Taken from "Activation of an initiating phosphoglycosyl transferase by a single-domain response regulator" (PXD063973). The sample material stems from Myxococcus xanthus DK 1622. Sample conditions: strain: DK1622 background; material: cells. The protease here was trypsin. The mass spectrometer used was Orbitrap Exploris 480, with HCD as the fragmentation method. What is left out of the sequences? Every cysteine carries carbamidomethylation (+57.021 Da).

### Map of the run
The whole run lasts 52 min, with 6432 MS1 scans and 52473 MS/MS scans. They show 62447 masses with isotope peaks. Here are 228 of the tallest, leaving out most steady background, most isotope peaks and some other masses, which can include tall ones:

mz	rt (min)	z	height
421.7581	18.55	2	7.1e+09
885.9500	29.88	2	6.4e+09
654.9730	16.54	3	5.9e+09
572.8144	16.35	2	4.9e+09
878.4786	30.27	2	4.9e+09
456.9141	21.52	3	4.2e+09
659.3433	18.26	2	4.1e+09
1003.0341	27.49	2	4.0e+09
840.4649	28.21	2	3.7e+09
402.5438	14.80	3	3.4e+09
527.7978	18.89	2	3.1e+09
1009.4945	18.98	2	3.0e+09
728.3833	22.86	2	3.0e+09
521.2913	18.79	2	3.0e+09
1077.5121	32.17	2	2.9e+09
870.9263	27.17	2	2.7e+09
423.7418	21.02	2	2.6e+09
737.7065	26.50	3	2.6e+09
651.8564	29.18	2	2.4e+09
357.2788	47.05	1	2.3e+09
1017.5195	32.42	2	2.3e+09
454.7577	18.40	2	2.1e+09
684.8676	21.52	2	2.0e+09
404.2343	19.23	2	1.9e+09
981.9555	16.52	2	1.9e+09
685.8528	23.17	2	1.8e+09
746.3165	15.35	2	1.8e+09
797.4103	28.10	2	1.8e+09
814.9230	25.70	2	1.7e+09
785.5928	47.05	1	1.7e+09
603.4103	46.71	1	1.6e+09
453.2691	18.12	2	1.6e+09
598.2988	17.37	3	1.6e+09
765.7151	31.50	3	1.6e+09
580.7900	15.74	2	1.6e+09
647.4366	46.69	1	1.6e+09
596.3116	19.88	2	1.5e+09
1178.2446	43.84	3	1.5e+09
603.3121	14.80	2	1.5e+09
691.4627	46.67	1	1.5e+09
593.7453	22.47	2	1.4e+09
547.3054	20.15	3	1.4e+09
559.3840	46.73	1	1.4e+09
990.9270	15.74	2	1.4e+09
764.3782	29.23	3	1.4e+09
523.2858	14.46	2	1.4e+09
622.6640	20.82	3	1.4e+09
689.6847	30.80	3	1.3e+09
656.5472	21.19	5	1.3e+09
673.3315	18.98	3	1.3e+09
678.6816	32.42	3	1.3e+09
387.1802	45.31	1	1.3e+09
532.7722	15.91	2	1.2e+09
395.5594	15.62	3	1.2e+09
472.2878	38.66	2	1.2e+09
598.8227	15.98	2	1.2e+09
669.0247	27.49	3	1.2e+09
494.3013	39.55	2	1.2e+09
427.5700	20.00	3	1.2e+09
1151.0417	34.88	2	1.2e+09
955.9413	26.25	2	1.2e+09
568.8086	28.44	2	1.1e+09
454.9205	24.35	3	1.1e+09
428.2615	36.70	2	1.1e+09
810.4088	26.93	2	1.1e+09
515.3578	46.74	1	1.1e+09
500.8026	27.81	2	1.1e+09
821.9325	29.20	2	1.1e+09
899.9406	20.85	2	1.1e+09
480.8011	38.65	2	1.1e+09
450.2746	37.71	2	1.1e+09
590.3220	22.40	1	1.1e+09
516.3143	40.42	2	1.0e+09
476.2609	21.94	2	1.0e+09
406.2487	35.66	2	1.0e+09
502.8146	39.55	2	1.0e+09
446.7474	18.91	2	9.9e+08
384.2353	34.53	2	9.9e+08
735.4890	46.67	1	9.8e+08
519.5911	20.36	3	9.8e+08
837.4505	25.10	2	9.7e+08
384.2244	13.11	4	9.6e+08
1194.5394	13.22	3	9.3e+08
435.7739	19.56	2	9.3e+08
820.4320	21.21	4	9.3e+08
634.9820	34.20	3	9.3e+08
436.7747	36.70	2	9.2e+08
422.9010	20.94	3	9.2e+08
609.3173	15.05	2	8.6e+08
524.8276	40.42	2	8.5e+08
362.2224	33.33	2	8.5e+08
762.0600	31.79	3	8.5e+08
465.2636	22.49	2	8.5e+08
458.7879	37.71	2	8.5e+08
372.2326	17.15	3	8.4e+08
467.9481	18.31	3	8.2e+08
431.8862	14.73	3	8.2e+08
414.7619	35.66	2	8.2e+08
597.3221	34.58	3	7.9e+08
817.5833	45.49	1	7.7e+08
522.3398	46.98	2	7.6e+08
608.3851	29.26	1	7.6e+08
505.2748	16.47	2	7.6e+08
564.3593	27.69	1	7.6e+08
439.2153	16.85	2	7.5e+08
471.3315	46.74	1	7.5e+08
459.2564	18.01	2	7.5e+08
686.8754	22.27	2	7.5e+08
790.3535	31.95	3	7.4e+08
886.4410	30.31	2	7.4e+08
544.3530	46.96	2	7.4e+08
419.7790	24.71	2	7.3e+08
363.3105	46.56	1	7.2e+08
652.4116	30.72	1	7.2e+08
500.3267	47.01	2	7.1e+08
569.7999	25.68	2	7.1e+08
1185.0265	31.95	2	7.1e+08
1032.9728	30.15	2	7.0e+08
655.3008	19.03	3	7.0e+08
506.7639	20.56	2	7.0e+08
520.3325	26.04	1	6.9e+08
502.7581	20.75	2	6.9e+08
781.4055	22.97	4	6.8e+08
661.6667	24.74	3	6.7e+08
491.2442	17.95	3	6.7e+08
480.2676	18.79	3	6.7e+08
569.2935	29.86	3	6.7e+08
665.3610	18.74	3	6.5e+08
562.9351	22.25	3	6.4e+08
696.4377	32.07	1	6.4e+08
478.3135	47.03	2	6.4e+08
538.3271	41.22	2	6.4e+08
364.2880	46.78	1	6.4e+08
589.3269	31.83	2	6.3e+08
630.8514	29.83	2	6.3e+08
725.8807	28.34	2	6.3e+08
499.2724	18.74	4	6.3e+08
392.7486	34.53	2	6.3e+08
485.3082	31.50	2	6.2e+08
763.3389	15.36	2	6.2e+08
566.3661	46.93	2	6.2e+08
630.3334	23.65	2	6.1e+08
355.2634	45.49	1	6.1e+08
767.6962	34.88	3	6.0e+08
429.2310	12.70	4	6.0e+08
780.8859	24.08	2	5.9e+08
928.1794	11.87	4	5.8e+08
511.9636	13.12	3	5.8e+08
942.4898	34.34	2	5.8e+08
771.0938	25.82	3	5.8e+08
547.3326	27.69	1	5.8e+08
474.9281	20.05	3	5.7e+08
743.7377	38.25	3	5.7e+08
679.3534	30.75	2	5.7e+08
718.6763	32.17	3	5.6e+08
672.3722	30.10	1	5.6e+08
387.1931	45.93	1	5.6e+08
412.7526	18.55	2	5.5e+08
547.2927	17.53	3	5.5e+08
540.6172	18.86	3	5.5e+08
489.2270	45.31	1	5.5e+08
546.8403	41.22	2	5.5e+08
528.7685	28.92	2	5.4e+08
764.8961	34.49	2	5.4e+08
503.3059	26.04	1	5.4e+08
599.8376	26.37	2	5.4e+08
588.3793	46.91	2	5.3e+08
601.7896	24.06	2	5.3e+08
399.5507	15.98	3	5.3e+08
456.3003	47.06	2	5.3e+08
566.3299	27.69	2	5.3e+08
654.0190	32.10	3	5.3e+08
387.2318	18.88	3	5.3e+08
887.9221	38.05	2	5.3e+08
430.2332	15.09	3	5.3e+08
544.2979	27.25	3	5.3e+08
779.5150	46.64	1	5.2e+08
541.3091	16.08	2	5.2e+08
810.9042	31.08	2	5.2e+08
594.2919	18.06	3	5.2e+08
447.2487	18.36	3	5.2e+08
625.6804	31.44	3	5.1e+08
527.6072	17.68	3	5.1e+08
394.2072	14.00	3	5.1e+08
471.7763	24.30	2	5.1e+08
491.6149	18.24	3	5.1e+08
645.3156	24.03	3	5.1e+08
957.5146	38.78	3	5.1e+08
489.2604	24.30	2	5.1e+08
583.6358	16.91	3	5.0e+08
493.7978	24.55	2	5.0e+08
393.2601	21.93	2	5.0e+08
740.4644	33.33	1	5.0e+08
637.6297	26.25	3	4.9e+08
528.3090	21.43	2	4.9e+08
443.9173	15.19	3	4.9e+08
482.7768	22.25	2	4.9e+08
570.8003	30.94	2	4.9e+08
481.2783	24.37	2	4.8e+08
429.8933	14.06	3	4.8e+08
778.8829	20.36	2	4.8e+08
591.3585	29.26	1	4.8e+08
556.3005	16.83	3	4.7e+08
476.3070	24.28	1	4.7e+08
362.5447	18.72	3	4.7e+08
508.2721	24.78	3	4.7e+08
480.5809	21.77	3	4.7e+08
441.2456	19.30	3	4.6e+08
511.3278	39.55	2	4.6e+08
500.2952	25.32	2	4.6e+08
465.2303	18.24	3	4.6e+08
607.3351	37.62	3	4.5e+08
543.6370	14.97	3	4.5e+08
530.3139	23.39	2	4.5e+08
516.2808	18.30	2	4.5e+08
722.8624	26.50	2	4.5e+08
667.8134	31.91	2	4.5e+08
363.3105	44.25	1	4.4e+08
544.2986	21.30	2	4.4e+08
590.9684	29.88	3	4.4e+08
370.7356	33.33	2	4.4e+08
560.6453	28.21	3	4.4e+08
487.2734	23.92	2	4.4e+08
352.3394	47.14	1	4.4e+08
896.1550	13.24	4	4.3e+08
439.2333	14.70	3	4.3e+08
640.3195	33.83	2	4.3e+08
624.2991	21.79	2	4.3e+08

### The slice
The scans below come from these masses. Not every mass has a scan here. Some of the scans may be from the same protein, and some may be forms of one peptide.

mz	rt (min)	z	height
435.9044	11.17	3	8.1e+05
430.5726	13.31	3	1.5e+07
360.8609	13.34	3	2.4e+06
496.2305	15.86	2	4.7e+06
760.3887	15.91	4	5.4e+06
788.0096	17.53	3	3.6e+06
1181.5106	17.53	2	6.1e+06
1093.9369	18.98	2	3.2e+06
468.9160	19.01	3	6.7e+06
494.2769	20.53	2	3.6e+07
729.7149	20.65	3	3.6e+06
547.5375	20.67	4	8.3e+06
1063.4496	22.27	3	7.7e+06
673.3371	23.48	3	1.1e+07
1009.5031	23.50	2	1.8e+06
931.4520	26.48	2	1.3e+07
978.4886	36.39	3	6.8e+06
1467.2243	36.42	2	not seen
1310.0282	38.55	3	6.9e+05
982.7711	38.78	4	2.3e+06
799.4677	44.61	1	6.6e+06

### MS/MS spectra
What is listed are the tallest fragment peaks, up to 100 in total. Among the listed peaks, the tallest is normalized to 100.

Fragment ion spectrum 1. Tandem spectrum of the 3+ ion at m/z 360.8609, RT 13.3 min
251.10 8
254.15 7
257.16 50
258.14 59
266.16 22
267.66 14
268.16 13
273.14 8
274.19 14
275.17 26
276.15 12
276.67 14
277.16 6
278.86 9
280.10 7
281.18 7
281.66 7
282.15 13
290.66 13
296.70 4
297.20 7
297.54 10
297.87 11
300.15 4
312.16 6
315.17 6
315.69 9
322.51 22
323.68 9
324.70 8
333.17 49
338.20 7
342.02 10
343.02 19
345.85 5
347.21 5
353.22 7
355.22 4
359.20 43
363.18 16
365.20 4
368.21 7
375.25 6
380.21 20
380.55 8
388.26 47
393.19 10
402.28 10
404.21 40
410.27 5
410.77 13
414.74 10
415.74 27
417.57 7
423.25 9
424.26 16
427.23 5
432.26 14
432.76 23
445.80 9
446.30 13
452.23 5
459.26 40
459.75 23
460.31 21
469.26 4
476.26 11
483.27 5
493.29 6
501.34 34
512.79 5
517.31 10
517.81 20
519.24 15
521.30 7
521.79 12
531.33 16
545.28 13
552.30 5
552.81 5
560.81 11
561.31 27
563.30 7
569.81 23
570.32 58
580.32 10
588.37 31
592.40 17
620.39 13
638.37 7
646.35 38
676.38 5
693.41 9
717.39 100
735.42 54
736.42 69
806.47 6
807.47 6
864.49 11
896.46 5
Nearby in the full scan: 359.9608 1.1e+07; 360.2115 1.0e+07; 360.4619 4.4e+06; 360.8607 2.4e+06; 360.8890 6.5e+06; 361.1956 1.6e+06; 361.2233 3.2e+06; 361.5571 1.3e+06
Top hit: YSIADEKVR
Posterior probability: 0.99
Assigned peaks: 251.10 b2; 257.16 y2-NH3; 266.16 y4++; 274.19 y2; 300.15 internal IAD; 315.17 y5-NH3++; 323.68 y5++; 359.20 y6++; 402.28 y3; 415.74 y7++; 459.26 y8++; 531.33 y4; 646.35 y5; 717.39 y6
Further peaks fit a co-eluting peptide: KHNLSLLQK (3+, m/z 360.89): 275.17 y2; 380.21 b3; 388.26 y3; 493.29 b4; 501.34 y4; 580.32 b5; 588.37 y5; 693.41 b6

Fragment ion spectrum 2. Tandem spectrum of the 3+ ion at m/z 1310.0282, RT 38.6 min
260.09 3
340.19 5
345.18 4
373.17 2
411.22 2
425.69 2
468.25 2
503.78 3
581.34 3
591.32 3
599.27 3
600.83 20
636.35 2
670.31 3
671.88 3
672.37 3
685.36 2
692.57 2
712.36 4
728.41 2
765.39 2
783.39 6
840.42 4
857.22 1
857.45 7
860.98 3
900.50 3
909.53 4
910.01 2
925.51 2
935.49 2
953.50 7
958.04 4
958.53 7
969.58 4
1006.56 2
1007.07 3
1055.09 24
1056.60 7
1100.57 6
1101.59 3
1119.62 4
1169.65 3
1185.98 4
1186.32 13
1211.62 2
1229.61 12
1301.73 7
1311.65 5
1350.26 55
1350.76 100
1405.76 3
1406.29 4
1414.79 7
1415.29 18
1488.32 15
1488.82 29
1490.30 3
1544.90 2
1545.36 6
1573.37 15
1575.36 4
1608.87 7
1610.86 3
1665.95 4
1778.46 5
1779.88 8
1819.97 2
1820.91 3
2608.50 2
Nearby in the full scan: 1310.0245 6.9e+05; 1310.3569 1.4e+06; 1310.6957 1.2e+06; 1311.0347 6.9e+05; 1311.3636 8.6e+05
Top hit: GSDIPELAGLFEPPPAVEPPPPPPAIAAPPPPEPARPSR
Posterior probability: 0.90
Assigned peaks: 260.09 b3; 340.19 internal IPE; 345.18 a4; 373.17 b4; 468.25 internal PELAG; 503.78 y9++; 581.34 internal PELAGL; 591.32 internal PPPAVE; 599.27 b6; 600.83 y11++; 636.35 y12++; 671.88 y13++; 712.36 b7; 728.41 y14++; 765.39 b8-H2O; 783.39 b8; 840.42 b9; 860.98 y17++; 900.50 y18-H2O++; 909.53 y18++; 925.51 a10; 935.49 b10-H2O; 953.50 b10; 958.04 y19++; 1006.56 y9; 1055.09 y21++; 1100.57 b11; 1119.62 y22++; 1211.62 b12-H2O; 1229.61 b12; 1301.73 y26++; 1350.26 y27++; 1350.76 y27++ isotope; 1405.76 y28-H2O++; 1414.79 y28++; 1415.29 y28++ isotope; 1488.32 y29++; 1488.82 y29++ isotope; 1573.37 y31++; 1608.87 y32++; 1778.46 y35++

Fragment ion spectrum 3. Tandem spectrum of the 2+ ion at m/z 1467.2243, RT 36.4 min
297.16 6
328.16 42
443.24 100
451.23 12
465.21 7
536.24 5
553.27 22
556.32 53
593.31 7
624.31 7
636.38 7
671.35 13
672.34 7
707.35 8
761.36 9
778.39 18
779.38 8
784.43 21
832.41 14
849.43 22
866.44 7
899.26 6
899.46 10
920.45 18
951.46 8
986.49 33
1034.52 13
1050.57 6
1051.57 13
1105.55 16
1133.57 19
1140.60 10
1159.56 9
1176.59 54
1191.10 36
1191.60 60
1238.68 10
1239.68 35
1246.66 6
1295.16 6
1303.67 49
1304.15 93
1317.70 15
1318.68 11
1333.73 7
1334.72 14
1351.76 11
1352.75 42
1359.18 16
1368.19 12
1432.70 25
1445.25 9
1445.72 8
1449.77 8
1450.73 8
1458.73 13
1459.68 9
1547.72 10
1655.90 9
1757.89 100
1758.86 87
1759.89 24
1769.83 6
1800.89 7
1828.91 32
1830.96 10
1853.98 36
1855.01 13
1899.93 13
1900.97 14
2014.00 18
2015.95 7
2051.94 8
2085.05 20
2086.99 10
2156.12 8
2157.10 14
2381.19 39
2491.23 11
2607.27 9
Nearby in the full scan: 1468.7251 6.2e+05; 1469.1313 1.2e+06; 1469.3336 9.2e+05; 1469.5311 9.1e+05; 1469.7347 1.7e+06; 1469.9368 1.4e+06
Top hit: AQQPQPQAANAAPLDDALFSDLDLPGNR
Posterior probability: 0.99
Assigned peaks: 297.16 internal PQA; 328.16 b3; 443.24 y4; 451.23 internal QPQP; 536.24 b5-NH3; 553.27 b5; 556.32 y5; 593.31 internal PQPQAA; 671.35 y6; 761.36 b7-NH3; 778.39 b7; 784.43 y7; 832.41 b8-NH3; 849.43 b8; 899.46 y8; 920.45 b9; 986.49 y9; 1034.52 b10; 1105.55 b11; 1133.57 y10; 1159.56 b12-NH3; 1176.59 b12; 1191.10 y23++; 1191.60 y23++ isotope; 1246.66 y11; 1295.16 y25-NH3++; 1317.70 y12; 1359.18 y26-NH3++; 1432.70 y13; 1458.73 prec-NH3++; 1547.72 y14; 1757.89 y16; 1800.89 b18; 1828.91 y17; 1899.93 y18; 2014.00 y19; 2085.05 y20; 2381.19 y23; 2491.23 b24

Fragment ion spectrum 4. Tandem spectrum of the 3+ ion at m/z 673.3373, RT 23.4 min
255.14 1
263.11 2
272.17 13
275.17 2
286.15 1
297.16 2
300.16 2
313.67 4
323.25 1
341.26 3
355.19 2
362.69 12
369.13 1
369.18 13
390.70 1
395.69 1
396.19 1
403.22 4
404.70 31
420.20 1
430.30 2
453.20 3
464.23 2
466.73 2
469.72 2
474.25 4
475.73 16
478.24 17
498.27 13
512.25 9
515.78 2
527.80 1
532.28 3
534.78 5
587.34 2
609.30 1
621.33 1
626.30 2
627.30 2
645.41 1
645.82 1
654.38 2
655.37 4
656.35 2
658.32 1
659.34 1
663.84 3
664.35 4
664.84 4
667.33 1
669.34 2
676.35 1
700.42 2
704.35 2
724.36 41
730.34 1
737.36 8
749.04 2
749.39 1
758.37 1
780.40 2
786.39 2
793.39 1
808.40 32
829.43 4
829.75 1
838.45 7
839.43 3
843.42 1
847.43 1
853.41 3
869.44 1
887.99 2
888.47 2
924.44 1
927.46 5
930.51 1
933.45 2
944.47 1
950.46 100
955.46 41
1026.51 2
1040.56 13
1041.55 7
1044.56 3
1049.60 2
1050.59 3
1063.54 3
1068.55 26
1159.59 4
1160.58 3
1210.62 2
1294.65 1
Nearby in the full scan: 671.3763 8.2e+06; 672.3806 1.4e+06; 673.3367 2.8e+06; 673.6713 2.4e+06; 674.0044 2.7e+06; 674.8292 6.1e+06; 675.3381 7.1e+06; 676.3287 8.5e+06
Top hit: REPEPQAFIPEPEPEPR
Posterior probability: 0.99
Assigned peaks: 255.14 y2-NH3; 272.17 y2; 286.15 b2; 297.16 internal PQA; 362.69 y6++; 369.18 b6++; 395.69 b7-H2O++; 396.19 b7-NH3++; 404.70 b7++; 453.20 internal EPEP; 466.73 y8-H2O++; 469.72 b8-NH3++; 475.73 y8++; 478.24 b8++; 498.27 y4; 512.25 b4; 532.28 y9++; 534.78 b9++; 609.30 b5; 627.30 y5; 667.33 prec-H2O+++; 724.36 y6; 737.36 b6; 780.40 a7; 808.40 b7; 853.41 y7; 950.46 y8; 955.46 b8; 1040.56 a9; 1063.54 y9; 1068.55 b9; 1210.62 y10; 1294.65 b11

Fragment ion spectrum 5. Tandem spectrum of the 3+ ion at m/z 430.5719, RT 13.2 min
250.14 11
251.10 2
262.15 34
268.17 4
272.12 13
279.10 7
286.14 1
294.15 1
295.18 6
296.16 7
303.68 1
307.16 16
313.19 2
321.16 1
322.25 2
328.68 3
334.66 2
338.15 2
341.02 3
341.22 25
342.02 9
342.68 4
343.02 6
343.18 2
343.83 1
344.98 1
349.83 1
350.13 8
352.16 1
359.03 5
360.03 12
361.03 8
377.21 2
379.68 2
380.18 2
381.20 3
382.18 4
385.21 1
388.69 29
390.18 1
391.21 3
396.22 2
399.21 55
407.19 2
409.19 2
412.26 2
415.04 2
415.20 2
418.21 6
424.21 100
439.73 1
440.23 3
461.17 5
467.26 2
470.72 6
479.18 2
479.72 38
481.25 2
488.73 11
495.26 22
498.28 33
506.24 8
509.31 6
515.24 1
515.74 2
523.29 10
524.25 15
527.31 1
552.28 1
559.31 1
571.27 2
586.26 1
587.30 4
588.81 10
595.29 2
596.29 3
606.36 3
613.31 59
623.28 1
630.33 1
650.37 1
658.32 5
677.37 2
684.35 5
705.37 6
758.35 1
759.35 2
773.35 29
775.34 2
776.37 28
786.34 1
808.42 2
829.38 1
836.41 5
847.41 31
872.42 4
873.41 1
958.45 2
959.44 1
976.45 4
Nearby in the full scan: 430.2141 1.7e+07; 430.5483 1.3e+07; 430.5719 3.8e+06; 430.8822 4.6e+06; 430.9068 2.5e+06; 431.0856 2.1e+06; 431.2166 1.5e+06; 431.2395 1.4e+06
Top hit: LMGREPPPAPPK
Posterior probability: 0.90
Assigned peaks: 294.15 b5++; 295.18 y6-NH3++; 303.68 y6++; 341.22 y3; 342.68 b6++; 391.21 b7++; 412.26 y4; 439.73 b8++; 509.31 y5; 523.29 y10++; 559.31 a5; 587.30 b5; 588.81 y11++; 606.36 y6; 684.35 b6
Further peaks fit a co-eluting peptide: QLAEAYDVHSR (3+, m/z 430.21): 262.15 y2; 313.19 b3; 399.21 y3; 498.28 y4; 613.31 y5; 776.37 y6; 847.41 y7; 976.45 y8

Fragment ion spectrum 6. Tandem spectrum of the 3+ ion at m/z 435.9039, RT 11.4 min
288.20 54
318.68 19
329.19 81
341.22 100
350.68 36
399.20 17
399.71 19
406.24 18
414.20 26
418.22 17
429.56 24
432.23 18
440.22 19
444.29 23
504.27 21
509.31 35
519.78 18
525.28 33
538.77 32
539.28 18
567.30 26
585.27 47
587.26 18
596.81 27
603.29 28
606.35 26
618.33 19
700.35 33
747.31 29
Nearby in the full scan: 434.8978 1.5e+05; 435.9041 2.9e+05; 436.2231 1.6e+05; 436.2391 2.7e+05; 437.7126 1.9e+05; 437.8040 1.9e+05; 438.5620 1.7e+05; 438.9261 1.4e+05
Relative to scan 5, this peptide measures about 16.00 Da heavier. Recurring here: that scan's y3 and y5. Moved by the same mass, divided by the ion's charge: that scan's b5 to 603.29, b6 to 700.35, b6++ to 350.68, b7++ to 399.20, y11++ to 596.81.
Top hit: LM[Oxidation]GREPPPAPPK
Posterior probability: 0.90
Assigned peaks: 341.22 y3; 350.68 b6++; 399.20 b7++; 509.31 y5; 596.81 y11++; 603.29 b5; 700.35 b6

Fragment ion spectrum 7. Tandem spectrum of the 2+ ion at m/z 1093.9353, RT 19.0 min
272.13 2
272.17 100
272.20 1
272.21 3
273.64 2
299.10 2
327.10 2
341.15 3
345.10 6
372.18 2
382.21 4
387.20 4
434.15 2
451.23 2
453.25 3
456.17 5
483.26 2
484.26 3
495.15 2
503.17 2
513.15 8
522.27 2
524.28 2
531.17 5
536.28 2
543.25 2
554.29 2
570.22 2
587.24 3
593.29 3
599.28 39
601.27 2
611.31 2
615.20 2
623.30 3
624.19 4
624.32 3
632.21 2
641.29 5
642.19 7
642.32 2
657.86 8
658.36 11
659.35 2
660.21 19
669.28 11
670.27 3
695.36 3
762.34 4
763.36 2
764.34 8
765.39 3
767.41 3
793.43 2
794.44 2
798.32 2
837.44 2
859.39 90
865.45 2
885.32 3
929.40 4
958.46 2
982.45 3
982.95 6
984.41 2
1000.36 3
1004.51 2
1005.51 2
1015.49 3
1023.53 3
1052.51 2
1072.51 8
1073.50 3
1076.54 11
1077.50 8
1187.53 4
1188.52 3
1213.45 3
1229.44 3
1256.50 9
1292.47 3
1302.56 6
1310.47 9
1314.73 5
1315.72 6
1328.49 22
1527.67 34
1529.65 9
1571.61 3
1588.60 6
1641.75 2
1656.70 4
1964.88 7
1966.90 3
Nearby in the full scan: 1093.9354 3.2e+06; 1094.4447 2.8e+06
Top hit: N[Deamidated]GGDGEEPQDDGGVPYPDDPR
Posterior probability: 0.98
Assigned peaks: 272.17 y2; 327.10 b4-H2O; 341.15 internal PQD; 345.10 b4; 387.20 y3; 456.17 internal PQDD; 513.15 b6-H2O; 531.17 b6; 570.22 internal PQDDGG; 599.28 y5; 642.19 b7-H2O; 660.21 b7; 762.34 y6; 764.34 y14++; 859.39 y7; 885.32 b9; 958.46 y8; 1000.36 b10; 1015.49 y9; 1072.51 y10; 1187.53 y11; 1302.56 y12; 1310.47 b14-H2O; 1328.49 b14; 1527.67 y14; 1588.60 b16; 1656.70 y15

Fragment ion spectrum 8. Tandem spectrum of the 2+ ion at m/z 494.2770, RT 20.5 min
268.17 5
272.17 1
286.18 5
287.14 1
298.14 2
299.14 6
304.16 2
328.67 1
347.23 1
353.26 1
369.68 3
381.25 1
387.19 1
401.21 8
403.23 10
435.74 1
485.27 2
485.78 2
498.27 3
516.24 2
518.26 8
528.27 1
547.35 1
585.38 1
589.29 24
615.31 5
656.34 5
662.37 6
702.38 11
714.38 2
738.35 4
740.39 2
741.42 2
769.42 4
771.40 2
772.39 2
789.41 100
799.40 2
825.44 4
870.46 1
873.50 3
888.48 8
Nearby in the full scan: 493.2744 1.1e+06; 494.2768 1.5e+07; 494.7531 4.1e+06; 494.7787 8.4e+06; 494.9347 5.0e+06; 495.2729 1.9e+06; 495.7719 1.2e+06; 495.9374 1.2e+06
Top hit: VVSLADVER
Posterior probability: 0.99
Assigned peaks: 268.17 b3-H2O; 286.18 b3; 287.14 y2-NH3; 304.16 y2; 381.25 b4-H2O; 387.19 internal SLAD; 403.23 y3; 435.74 y8-H2O++; 485.27 prec-H2O++; 518.26 y4; 589.29 y5; 702.38 y6; 771.40 y7-H2O; 789.41 y7; 870.46 y8-H2O; 888.48 y8
Further peaks fit a co-eluting peptide: EREIQIVVDPER (3+, m/z 494.94): 401.21 y3; 516.24 y4; 528.27 b4; 615.31 y5; 656.34 b5; 714.38 y6; 769.42 b6

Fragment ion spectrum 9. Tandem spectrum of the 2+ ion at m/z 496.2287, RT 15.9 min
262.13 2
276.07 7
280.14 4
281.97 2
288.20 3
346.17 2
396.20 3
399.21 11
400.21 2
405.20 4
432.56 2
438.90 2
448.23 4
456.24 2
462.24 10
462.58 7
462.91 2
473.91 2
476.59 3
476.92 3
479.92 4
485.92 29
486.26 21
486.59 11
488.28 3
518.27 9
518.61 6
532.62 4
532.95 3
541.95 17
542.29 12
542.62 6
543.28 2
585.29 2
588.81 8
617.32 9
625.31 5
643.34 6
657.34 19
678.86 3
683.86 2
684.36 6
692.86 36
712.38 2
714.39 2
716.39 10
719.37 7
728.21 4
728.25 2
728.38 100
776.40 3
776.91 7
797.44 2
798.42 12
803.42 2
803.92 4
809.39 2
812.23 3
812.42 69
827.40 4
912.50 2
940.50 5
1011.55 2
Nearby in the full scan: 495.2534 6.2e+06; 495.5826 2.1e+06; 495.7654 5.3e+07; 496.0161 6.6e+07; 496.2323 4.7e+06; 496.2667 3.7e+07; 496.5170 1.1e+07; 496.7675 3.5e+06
Top hit: DCVEAELR
Posterior probability: 0.90
Assigned peaks: 276.07 b2; 288.20 y2; 488.28 y4; 617.32 y5; 716.39 y6

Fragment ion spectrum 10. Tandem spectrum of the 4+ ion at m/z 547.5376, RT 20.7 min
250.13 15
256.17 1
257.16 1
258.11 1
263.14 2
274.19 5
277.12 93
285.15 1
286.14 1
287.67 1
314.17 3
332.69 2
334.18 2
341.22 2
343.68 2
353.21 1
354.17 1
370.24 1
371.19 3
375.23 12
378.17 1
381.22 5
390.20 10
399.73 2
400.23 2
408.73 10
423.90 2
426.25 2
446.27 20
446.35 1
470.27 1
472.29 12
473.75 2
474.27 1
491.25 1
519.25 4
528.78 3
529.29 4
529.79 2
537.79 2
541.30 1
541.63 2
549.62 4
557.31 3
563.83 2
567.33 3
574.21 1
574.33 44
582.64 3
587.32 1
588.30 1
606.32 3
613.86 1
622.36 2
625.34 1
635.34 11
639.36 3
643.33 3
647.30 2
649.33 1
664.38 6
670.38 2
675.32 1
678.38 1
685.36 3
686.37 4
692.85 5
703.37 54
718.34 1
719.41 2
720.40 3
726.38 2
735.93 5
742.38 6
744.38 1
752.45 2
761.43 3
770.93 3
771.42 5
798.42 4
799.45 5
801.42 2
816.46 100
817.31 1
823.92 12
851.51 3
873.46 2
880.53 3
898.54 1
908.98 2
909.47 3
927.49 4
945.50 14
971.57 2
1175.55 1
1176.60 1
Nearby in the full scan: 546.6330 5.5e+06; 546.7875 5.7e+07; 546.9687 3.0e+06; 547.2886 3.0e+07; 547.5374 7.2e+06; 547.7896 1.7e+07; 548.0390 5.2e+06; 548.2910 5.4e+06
Top hit: GALEAVYVDPDKKDVDPTVR
Posterior probability: 0.99
Assigned peaks: 257.16 y2-NH3; 274.19 y2; 285.15 y5-H2O++; 371.19 b4; 375.23 y3; 423.90 y11+++; 472.29 y4; 541.30 b6; 549.62 y14+++; 582.64 y15+++; 587.32 y5; 606.32 y16+++; 635.34 y11++; 649.33 y17+++; 685.36 b13-NH3++; 692.85 y12++; 742.38 y13++; 801.42 y7; 823.92 y14++; 873.46 y15++; 908.98 y16++; 909.47 y16++ isotope
Further peaks fit a co-eluting peptide: FELEQATVR (2+, m/z 546.79): 277.12 b2; 390.20 b3; 446.27 y4; 519.25 b4; 574.33 y5; 647.30 b5; 703.37 y6; 718.34 b6; 816.46 y7; 945.50 y8

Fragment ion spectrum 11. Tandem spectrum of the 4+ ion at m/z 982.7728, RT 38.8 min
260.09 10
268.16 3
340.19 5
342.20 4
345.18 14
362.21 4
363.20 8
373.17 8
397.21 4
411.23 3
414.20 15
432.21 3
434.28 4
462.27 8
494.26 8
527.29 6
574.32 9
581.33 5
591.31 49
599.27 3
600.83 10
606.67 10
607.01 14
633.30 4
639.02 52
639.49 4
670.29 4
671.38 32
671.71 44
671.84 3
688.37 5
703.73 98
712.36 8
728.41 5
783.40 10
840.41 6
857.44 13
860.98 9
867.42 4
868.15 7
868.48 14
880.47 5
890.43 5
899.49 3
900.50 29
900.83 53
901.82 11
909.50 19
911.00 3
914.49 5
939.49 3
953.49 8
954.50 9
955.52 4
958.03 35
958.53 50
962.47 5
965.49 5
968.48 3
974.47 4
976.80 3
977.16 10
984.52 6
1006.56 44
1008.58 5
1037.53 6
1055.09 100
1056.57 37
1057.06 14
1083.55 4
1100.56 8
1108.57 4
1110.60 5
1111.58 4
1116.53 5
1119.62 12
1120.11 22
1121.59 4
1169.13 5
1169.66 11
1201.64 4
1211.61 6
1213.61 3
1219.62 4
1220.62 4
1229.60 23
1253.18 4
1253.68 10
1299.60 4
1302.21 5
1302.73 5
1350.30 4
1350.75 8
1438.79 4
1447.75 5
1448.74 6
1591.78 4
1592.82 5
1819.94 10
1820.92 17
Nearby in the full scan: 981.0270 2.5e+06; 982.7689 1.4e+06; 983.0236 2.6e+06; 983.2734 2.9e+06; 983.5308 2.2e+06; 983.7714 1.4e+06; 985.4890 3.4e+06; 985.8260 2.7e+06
The same neutral mass as scan 2, at another charge and at about the same time. Recurring here: scan 2's b12, y9, y11++, y14++, y17++, y19++, y21++ and y22++.
Top hit: GSDIPELAGLFEPPPAVEPPPPPPAIAAPPPPEPARPSR
Posterior probability: 0.99
Assigned peaks: 260.09 b3; 268.16 internal PAV; 340.19 internal IPE; 342.20 y6++; 345.18 a4; 363.20 internal PPPA; 373.17 b4; 397.21 internal PAVE; 411.23 internal PELA; 462.27 internal PPPAV; 494.26 internal PPAVE; 574.32 y17+++; 581.33 internal PELAGL; 591.31 internal PPPAVE; 599.27 b6; 600.83 y11++; 606.67 y18+++; 607.01 y18+++ isotope; 639.02 y19+++; 671.38 y20+++; 671.71 y20+++ isotope; 703.73 y21+++; 712.36 b7; 728.41 y14++; 783.40 b8; 840.41 b9; 860.98 y17++; 868.15 y26+++; 868.48 y26+++ isotope; 900.50 y27+++; 900.83 y27+++ isotope; 909.50 y8; 953.49 b10; 954.50 b10 isotope; 958.03 y19++; 958.53 y19++ isotope; 1006.56 y9; 1055.09 y21++; 1100.56 b11; 1110.60 y33+++; 1119.62 y22++; 1169.13 y23++; 1211.61 b12-H2O; 1229.60 b12; 1253.18 y25++; 1253.68 y12-H2O; 1438.79 y14-NH3; 1591.78 b16; 1819.94 b18

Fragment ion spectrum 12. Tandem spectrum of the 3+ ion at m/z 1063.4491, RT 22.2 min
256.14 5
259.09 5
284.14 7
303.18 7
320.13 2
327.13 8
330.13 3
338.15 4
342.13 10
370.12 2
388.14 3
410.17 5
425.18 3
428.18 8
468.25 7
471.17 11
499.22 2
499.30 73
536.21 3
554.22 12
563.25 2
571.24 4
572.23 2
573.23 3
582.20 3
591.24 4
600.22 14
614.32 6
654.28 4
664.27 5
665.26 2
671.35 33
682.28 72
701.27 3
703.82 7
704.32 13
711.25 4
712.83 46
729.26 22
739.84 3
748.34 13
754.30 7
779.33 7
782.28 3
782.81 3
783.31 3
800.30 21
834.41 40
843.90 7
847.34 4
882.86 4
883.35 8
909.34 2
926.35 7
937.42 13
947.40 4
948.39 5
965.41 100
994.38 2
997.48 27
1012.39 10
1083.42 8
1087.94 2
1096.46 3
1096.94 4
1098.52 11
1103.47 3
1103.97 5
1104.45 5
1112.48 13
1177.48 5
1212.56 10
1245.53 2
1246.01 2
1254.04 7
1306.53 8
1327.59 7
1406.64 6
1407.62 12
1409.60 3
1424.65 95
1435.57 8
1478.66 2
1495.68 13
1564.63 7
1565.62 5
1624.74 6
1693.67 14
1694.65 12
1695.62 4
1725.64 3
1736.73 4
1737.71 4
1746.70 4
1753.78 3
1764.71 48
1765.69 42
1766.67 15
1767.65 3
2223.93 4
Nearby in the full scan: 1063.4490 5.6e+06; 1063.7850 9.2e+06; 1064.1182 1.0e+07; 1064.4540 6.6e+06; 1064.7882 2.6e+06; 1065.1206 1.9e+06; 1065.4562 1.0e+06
Top hit: HAESEQPWPDEEEEAPDNTYYGDPVQR
Posterior probability: 0.99
Assigned peaks: 256.14 internal PW-CO; 259.09 internal EE; 284.14 internal PW; 303.18 y2; 320.13 b3-H2O; 327.13 internal PDN; 330.13 internal EEA; 338.15 b3; 342.13 internal PDE; 370.12 internal EEE-H2O; 388.14 internal EEE; 425.18 b4; 428.18 internal PDNT; 471.17 internal PDEE; 499.30 y4; 536.21 b5-H2O; 554.22 b5; 591.24 internal PDNTY; 600.22 internal PDEEE; 614.32 y5; 654.28 a6; 664.27 b6-H2O; 665.26 b6-NH3; 671.35 y6; 682.28 b6; 703.82 y12-H2O++; 704.32 y12-NH3++; 712.83 y12++; 729.26 internal PDEEEE; 739.84 y13-NH3++; 748.34 y13++; 754.30 internal PWPDEE; 779.33 b7; 782.81 b13++; 783.31 b13++ isotope; 834.41 y7; 847.34 b14++; 882.86 b15++; 937.42 a8; 947.40 b8-H2O; 948.39 b8-NH3; 965.41 b8; 997.48 y8; 1087.94 b19-NH3++; 1098.52 y9; 1103.47 y19-H2O++; 1103.97 y19-NH3++; 1112.48 y19++; 1177.48 b10; 1212.56 y10; 1245.53 y21-NH3++; 1254.04 y21++; 1306.53 b11; 1327.59 y11; 1406.64 y12-H2O; 1407.62 y12-NH3; 1424.65 y12; 1435.57 b12; 1478.66 y13-NH3; 1495.68 y13; 1564.63 b13; 1624.74 y14; 1693.67 b14; 1736.73 y15-NH3; 1746.70 b15-H2O; 1753.78 y15; 1764.71 b15; 2223.93 y19

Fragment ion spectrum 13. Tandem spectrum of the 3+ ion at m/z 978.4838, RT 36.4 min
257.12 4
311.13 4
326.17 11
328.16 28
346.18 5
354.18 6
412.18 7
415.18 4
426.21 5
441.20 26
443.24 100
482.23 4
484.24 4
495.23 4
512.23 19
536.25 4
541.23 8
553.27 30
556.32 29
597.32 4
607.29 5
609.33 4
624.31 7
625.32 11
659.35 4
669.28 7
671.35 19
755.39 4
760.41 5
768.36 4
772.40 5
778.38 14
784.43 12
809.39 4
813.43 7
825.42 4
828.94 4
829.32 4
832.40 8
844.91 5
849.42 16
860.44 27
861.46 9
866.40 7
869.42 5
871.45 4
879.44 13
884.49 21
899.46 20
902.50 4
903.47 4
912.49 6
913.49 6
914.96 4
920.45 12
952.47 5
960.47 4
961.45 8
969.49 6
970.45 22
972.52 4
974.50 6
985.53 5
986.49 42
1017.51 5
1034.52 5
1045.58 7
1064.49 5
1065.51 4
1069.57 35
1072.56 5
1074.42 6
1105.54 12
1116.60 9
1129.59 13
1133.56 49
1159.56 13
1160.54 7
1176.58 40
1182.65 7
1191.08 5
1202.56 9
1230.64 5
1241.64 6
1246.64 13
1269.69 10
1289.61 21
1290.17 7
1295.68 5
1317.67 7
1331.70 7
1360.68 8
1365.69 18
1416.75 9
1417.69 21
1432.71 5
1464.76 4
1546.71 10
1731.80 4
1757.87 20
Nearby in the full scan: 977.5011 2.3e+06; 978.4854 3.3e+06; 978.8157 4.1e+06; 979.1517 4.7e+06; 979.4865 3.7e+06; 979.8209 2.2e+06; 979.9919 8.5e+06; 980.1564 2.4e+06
The same neutral mass as scan 3, in a different charge state and at about the same time. The peaks in common include that scan's y8, y9, y10, y11, y12, y13, y16 and y23++.
Top hit: AQQPQPQAANAAPLDDALFSDLDLPGNR
Posterior probability: 0.99
Assigned peaks: 257.12 internal QQ; 311.13 b3-NH3; 326.17 internal PLD; 328.16 b3; 346.18 y3; 354.18 internal QQP; 415.18 internal LDDA; 426.21 y4-NH3; 441.20 internal PLDD; 443.24 y4; 482.23 internal QQPQ; 512.23 internal PLDDA; 536.25 b5-NH3; 553.27 b5; 556.32 y5; 625.32 internal PLDDAL; 659.35 y12++; 671.35 y6; 778.38 b7; 784.43 y7; 832.40 b8-NH3; 849.42 b8; 879.44 y16++; 899.46 y8; 914.96 y17++; 920.45 b9; 986.49 y9; 1105.54 b11; 1133.56 y10; 1159.56 b12-NH3; 1176.58 b12; 1191.08 y23++; 1246.64 y11; 1317.67 y12; 1432.71 y13; 1757.87 y16

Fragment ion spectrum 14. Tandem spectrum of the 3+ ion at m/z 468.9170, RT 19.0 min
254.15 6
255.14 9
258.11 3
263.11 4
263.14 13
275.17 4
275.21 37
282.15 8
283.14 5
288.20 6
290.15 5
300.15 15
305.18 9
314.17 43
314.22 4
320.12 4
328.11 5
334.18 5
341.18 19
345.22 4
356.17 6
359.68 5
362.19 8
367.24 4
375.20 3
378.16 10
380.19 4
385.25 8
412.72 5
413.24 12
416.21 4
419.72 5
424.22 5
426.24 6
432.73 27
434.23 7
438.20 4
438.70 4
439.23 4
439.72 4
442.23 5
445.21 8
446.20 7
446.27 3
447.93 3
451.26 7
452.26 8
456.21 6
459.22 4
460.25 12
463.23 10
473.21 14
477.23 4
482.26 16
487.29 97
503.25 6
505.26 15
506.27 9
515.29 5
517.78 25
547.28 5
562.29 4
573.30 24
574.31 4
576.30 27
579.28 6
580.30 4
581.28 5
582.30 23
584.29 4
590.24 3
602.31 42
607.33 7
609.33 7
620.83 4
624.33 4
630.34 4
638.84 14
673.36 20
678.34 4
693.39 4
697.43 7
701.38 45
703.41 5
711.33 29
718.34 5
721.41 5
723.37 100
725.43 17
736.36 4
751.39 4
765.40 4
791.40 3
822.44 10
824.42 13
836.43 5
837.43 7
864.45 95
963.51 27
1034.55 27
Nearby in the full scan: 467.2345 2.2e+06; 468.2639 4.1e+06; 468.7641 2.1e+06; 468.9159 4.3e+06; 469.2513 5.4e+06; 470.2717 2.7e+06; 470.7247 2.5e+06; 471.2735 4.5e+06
Compared with scan 10, this peptide measures about 782.39 Da lighter. Shifted by that mass, divided by the ion's charge: scan 10's y14++ to 432.73 (y7++ here), y15++ to 482.26 (y8++ here), y16++ to 517.78 (y9++ here).
Top hit: GALEAVYVDPDKK
Posterior probability: 0.99
Assigned peaks: 263.14 internal VY; 275.21 y2; 282.15 internal EAV-H2O; 300.15 internal EAV; 314.17 internal ALE; 328.11 internal DPD; 334.18 internal AVY; 341.18 internal PDK; 378.16 internal YVD; 413.24 internal LEAV; 424.22 b5-H2O; 432.73 y7++; 442.23 b5; 456.21 internal DPDK; 477.23 internal VYVD; 482.26 y8++; 487.29 y4; 517.78 y9++; 573.30 y10-H2O++; 582.30 y10++; 602.31 y5; 638.84 y11++; 701.38 y6; 864.45 y7; 963.51 y8; 1034.55 y9

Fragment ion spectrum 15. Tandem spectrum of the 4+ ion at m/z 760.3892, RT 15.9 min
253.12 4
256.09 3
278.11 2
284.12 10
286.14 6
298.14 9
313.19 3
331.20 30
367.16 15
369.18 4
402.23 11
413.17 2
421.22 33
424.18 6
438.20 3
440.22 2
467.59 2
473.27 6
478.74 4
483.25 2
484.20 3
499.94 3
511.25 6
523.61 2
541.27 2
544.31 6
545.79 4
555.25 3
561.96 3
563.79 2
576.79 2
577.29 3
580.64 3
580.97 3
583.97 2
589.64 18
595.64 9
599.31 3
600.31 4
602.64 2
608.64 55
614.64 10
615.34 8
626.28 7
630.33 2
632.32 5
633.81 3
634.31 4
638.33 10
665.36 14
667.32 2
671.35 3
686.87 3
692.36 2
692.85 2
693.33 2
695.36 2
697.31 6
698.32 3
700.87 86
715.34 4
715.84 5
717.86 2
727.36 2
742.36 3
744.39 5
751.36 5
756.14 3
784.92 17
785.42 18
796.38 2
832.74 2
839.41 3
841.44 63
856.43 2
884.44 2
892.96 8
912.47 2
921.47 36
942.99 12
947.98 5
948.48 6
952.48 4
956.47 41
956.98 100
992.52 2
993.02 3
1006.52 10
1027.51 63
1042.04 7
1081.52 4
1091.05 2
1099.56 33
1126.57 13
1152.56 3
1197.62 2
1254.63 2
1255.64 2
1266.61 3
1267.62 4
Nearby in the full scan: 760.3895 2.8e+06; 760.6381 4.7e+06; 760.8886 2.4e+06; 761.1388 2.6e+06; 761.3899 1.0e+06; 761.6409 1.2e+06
Top hit: RPVPPSEGNRPAAAPADTGAVADPEAAAAPSK
Posterior probability: 0.99
Assigned peaks: 284.12 internal PAD; 286.14 internal VAD; 298.14 internal PEA; 313.19 y3-H2O; 331.20 y3; 369.18 internal PEAA; 402.23 y4; 413.17 internal ADPE; 421.22 y9++; 440.22 internal PEAAA; 467.59 b14+++; 473.27 y5; 478.74 y10++; 499.94 b15+++; 511.25 internal PEAAAA; 523.61 b16+++; 544.31 y6; 545.79 b10++; 561.96 b17+++; 563.79 y12++; 595.64 b18+++; 599.31 y13++; 614.64 b19+++; 615.34 y7; 638.33 b20+++; 665.36 b13++; 671.35 b21+++; 692.36 b14-NH3++; 700.87 b14++; 727.36 y8-NH3; 744.39 y8; 756.14 prec-NH3++++; 784.92 b16++; 785.42 b16++ isotope; 841.44 y9; 884.44 b18-NH3++; 892.96 b18++; 912.47 b19-H2O++; 921.47 b19++; 947.98 b20-H2O++; 948.48 b20-NH3++; 956.47 y10; 956.98 b20++; 1006.52 b21++; 1027.51 y11; 1042.04 b22++; 1091.05 b23-NH3++; 1099.56 b23++; 1126.57 y12; 1197.62 y13; 1254.63 y14

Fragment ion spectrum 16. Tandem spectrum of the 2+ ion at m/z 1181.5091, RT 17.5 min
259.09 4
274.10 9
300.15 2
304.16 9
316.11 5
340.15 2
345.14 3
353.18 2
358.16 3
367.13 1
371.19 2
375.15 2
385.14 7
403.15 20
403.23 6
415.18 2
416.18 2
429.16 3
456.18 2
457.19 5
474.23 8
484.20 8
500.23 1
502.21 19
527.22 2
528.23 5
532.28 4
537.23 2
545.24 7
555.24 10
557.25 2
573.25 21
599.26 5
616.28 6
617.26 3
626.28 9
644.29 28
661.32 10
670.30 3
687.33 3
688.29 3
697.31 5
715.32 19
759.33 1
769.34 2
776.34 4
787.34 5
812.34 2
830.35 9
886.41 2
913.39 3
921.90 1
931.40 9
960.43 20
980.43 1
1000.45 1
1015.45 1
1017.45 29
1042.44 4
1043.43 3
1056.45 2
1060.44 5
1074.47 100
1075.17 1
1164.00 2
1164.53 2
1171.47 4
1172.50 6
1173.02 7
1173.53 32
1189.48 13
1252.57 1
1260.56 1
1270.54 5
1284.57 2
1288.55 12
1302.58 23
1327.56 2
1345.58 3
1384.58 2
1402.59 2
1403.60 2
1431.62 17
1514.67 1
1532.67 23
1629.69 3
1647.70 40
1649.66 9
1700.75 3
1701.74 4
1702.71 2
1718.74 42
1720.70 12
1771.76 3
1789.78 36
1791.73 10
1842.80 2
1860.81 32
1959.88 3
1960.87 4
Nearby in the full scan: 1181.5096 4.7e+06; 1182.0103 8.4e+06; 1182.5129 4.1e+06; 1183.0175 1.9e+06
Top hit: SGEEVAAADTEEVGGPSDEEVER
Posterior probability: 0.99
Assigned peaks: 259.09 internal EE; 274.10 b3; 300.15 internal EVA; 304.16 y2; 316.11 internal GEE; 358.16 internal EEV; 371.19 internal EVAA; 375.15 a4; 385.14 b4-H2O; 403.15 b4; 403.23 y3; 415.18 internal GEEV; 429.16 internal PSDE; 484.20 b5-H2O; 502.21 b5; 532.28 y4; 555.24 b6-H2O; 573.25 b6; 626.28 b7-H2O; 644.29 b7; 661.32 y5; 687.33 a8; 697.31 b8-H2O; 715.32 b8; 776.34 y6; 812.34 b9-H2O; 830.35 b9; 913.39 b10-H2O; 921.90 y18-H2O++; 931.40 b10; 960.43 y8; 1017.45 y9; 1042.44 b11-H2O; 1060.44 b11; 1074.47 y10; 1171.47 b12-H2O; 1172.50 prec-H2O++; 1173.53 y11; 1189.48 b12; 1260.56 a13; 1270.54 b13-H2O; 1284.57 y12-H2O; 1288.55 b13; 1302.58 y12; 1327.56 b14-H2O; 1345.58 b14; 1384.58 b15-H2O; 1402.59 b15; 1403.60 b15 isotope; 1431.62 y13; 1514.67 y14-H2O; 1532.67 y14; 1629.69 y15-H2O; 1647.70 y15; 1718.74 y16; 1771.76 y17-H2O; 1789.78 y17; 1842.80 y18-H2O; 1860.81 y18; 1959.88 y19; 1960.87 y19 isotope

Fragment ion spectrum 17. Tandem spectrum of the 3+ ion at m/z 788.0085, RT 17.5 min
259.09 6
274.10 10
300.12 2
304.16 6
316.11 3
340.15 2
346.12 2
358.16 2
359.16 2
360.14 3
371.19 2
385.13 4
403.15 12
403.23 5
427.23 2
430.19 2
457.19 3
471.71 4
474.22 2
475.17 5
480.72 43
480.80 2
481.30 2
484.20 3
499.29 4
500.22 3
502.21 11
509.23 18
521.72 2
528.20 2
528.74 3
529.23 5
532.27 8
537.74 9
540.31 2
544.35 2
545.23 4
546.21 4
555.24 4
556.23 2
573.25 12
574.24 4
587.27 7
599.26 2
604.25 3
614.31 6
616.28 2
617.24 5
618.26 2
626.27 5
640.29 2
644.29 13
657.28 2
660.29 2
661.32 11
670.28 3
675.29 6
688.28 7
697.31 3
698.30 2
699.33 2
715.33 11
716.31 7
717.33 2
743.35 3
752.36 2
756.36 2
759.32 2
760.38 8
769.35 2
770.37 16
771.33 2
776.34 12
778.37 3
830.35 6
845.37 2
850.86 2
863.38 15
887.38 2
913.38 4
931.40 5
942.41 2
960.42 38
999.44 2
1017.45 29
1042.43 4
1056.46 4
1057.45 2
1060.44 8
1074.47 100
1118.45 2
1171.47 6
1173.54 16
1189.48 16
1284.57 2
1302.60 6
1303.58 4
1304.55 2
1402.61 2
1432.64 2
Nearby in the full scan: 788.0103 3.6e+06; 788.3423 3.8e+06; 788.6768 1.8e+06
Same neutral mass as scan 16, in a different charge state and at about the same time. Shared peaks include that scan's y3, y4, y5, y6, y8, y9, y10 and y11.
Top hit: SGEEVAAADTEEVGGPSDEEVER
Posterior probability: 0.99
Assigned peaks: 259.09 internal EE; 274.10 b3; 300.12 internal PSD; 304.16 y2; 316.11 internal GEE; 340.15 internal EEV-H2O; 346.12 internal DTE; 358.16 internal EEV; 360.14 internal TEE; 371.19 internal EVAA; 385.13 b4-H2O; 403.15 b4; 403.23 y3; 471.71 y8-H2O++; 474.22 a5; 475.17 internal DTEE; 480.72 y8++; 484.20 b5-H2O; 500.22 y9-H2O++; 502.21 b5; 509.23 y9++; 528.74 y10-H2O++; 529.23 y10-NH3++; 532.27 y4; 537.74 y10++; 555.24 b6-H2O; 573.25 b6; 587.27 y11++; 626.27 b7-H2O; 644.29 b7; 661.32 y5; 697.31 b8-H2O; 715.33 b8; 716.31 y13++; 759.32 y6-NH3; 776.34 y6; 830.35 b9; 850.86 y16-H2O++; 863.38 y7; 913.38 b10-H2O; 931.40 b10; 942.41 y8-H2O; 960.42 y8; 999.44 y9-H2O; 1017.45 y9; 1042.43 b11-H2O; 1056.46 y10-H2O; 1057.45 y10-NH3; 1060.44 b11; 1074.47 y10; 1171.47 b12-H2O; 1173.54 y11; 1189.48 b12; 1284.57 y12-H2O

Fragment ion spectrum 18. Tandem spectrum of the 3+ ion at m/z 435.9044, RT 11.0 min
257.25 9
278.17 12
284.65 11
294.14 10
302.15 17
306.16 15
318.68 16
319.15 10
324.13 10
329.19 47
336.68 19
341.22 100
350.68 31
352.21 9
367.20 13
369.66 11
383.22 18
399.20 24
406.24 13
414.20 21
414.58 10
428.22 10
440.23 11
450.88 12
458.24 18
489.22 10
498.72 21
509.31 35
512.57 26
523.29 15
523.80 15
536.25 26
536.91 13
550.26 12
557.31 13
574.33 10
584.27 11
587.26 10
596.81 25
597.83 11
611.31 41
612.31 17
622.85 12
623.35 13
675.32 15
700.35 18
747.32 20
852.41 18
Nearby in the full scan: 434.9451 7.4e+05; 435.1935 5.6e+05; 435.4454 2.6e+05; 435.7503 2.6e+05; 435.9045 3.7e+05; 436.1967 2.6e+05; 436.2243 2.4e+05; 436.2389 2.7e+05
Same precursor as scan 6 and at about the same time. The peaks in common include that scan's b6, b6++, b7++, y3, y5 and y11++.
Top hit: LM[Oxidation]GREPPPAPPK
Posterior probability: 0.99
Assigned peaks: 302.15 b5++; 341.22 y3; 350.68 b6++; 352.21 y7++; 399.20 b7++; 414.58 prec-CH4SO+++; 440.23 internal GREP; 509.31 y5; 523.29 y10++; 596.81 y11++; 700.35 b6
Further peaks fit a co-eluting peptide: GRVDM[Oxidation]GDVEPGR (3+, m/z 435.21): 329.19 y3; 428.22 b4; 458.24 y4; 557.31 y5

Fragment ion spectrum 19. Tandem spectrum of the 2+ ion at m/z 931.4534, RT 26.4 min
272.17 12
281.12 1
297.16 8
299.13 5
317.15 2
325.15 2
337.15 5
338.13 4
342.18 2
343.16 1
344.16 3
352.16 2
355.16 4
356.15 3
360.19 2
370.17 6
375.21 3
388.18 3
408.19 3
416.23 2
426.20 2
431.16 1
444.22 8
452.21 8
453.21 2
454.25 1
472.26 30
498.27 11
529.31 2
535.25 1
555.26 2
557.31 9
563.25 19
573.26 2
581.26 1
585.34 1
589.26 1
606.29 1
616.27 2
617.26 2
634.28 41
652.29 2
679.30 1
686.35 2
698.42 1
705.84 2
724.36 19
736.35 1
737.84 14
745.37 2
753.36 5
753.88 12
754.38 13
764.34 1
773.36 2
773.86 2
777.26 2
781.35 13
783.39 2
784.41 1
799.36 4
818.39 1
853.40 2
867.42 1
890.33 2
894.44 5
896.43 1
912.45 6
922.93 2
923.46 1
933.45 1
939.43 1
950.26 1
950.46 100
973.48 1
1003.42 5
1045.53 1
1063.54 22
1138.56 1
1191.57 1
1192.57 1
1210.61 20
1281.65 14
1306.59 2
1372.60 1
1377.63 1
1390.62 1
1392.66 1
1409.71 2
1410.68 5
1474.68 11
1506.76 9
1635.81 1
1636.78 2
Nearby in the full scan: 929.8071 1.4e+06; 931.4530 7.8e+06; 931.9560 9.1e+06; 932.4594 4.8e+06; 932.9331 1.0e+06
Relative to scan 4, the neutral mass is about 156.10 Da lighter. Recurring here: that scan's y2, y4, y6, y7, y8, y9 and y10. Shifted by that mass: that scan's b4 to 356.15 (b3 here), b6 to 581.26 (b5 here), b7 to 652.29 (b6 here), b8 to 799.36 (b7 here), b9 to 912.45 (b8 here).
Top hit: EPEPQAFIPEPEPEPR
Posterior probability: 0.99
Assigned peaks: 272.17 y2; 297.16 internal PQA; 337.15 internal EPQ-H2O; 338.13 b3-H2O; 355.16 internal EPQ; 356.15 b3; 426.20 internal EPQA; 444.22 internal PQAF; 452.21 internal PEPQ; 498.27 y4; 557.31 internal PQAFI; 563.25 b5-H2O; 581.26 b5; 634.28 b6-H2O; 652.29 b6; 679.30 internal PEPEPE; 724.36 y6; 745.37 y13-NH3++; 753.88 y13++; 754.38 y13++ isotope; 781.35 b7-H2O; 799.36 b7; 853.40 y7; 894.44 b8-H2O; 912.45 b8; 922.93 prec-NH3++; 950.46 y8; 1045.53 y9-H2O; 1063.54 y9; 1210.61 y10; 1281.65 y11; 1409.71 y12; 1506.76 y13; 1635.81 y14
Further peaks fit a co-eluting peptide: ASGTAPADM[Oxidation]ACDLLPPMK (2+, m/z 931.42): 317.15 b4; 375.21 y3; 388.18 b5; 472.26 y4; 585.34 y5; 698.42 y6; 973.48 y8; 1306.59 y11; 1474.68 y13

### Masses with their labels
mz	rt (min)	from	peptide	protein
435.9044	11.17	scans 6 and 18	LM[Oxidation]GREPPPAPPK	MJ0042 family finger-like domain protein (Q1D0G2)
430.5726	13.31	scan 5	LMGREPPPAPPK	MJ0042 family finger-like domain protein (Q1D0G2)
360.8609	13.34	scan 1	YSIADEKVR	MJ0042 family finger-like domain protein (Q1D0G2)
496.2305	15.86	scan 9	DCVEAELR	MJ0042 family finger-like domain protein (Q1D0G2)
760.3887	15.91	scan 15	RPVPPSEGNRPAAAPADTGAVADPEAAAAPSK	MJ0042 family finger-like domain protein (Q1D0G2)
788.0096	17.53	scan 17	SGEEVAAADTEEVGGPSDEEVER	MJ0042 family finger-like domain protein (Q1D0G2)
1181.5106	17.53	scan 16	SGEEVAAADTEEVGGPSDEEVER	MJ0042 family finger-like domain protein (Q1D0G2)
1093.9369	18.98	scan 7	N[Deamidated]GGDGEEPQDDGGVPYPDDPR	MJ0042 family finger-like domain protein (Q1D0G2)
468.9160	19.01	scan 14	GALEAVYVDPDKK	MJ0042 family finger-like domain protein (Q1D0G2)
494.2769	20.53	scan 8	VVSLADVER	MJ0042 family finger-like domain protein (Q1D0G2)
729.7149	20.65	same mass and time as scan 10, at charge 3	GALEAVYVDPDKKDVDPTVR	MJ0042 family finger-like domain protein (Q1D0G2)
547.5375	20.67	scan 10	GALEAVYVDPDKKDVDPTVR	MJ0042 family finger-like domain protein (Q1D0G2)
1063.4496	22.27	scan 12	HAESEQPWPDEEEEAPDNTYYGDPVQR	MJ0042 family finger-like domain protein (Q1D0G2)
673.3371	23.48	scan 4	REPEPQAFIPEPEPEPR	MJ0042 family finger-like domain protein (Q1D0G2)
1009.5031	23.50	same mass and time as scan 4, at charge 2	REPEPQAFIPEPEPEPR	MJ0042 family finger-like domain protein (Q1D0G2)
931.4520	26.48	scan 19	EPEPQAFIPEPEPEPR	MJ0042 family finger-like domain protein (Q1D0G2)
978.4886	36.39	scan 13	AQQPQPQAANAAPLDDALFSDLDLPGNR	MJ0042 family finger-like domain protein (Q1D0G2)
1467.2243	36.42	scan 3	AQQPQPQAANAAPLDDALFSDLDLPGNR	MJ0042 family finger-like domain protein (Q1D0G2)
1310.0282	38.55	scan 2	GSDIPELAGLFEPPPAVEPPPPPPAIAAPPPPEPARPSR	MJ0042 family finger-like domain protein (Q1D0G2)
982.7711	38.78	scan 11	GSDIPELAGLFEPPPAVEPPPPPPAIAAPPPPEPARPSR	MJ0042 family finger-like domain protein (Q1D0G2)
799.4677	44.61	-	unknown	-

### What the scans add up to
- Scans 1, 2, 3, 4, 5, 6, 7, 8, 9, 10, 11, 12, 13, 14, 15, 16, 17, 18 and 19: 14 peptides of MJ0042 family finger-like domain protein (MXAN_5723, Q1D0G2). These scans cover residues 12-20, 48-56, 158-196, 202-245, 260-308, 400-411, 414-488 and 499-506 of its 577 residues.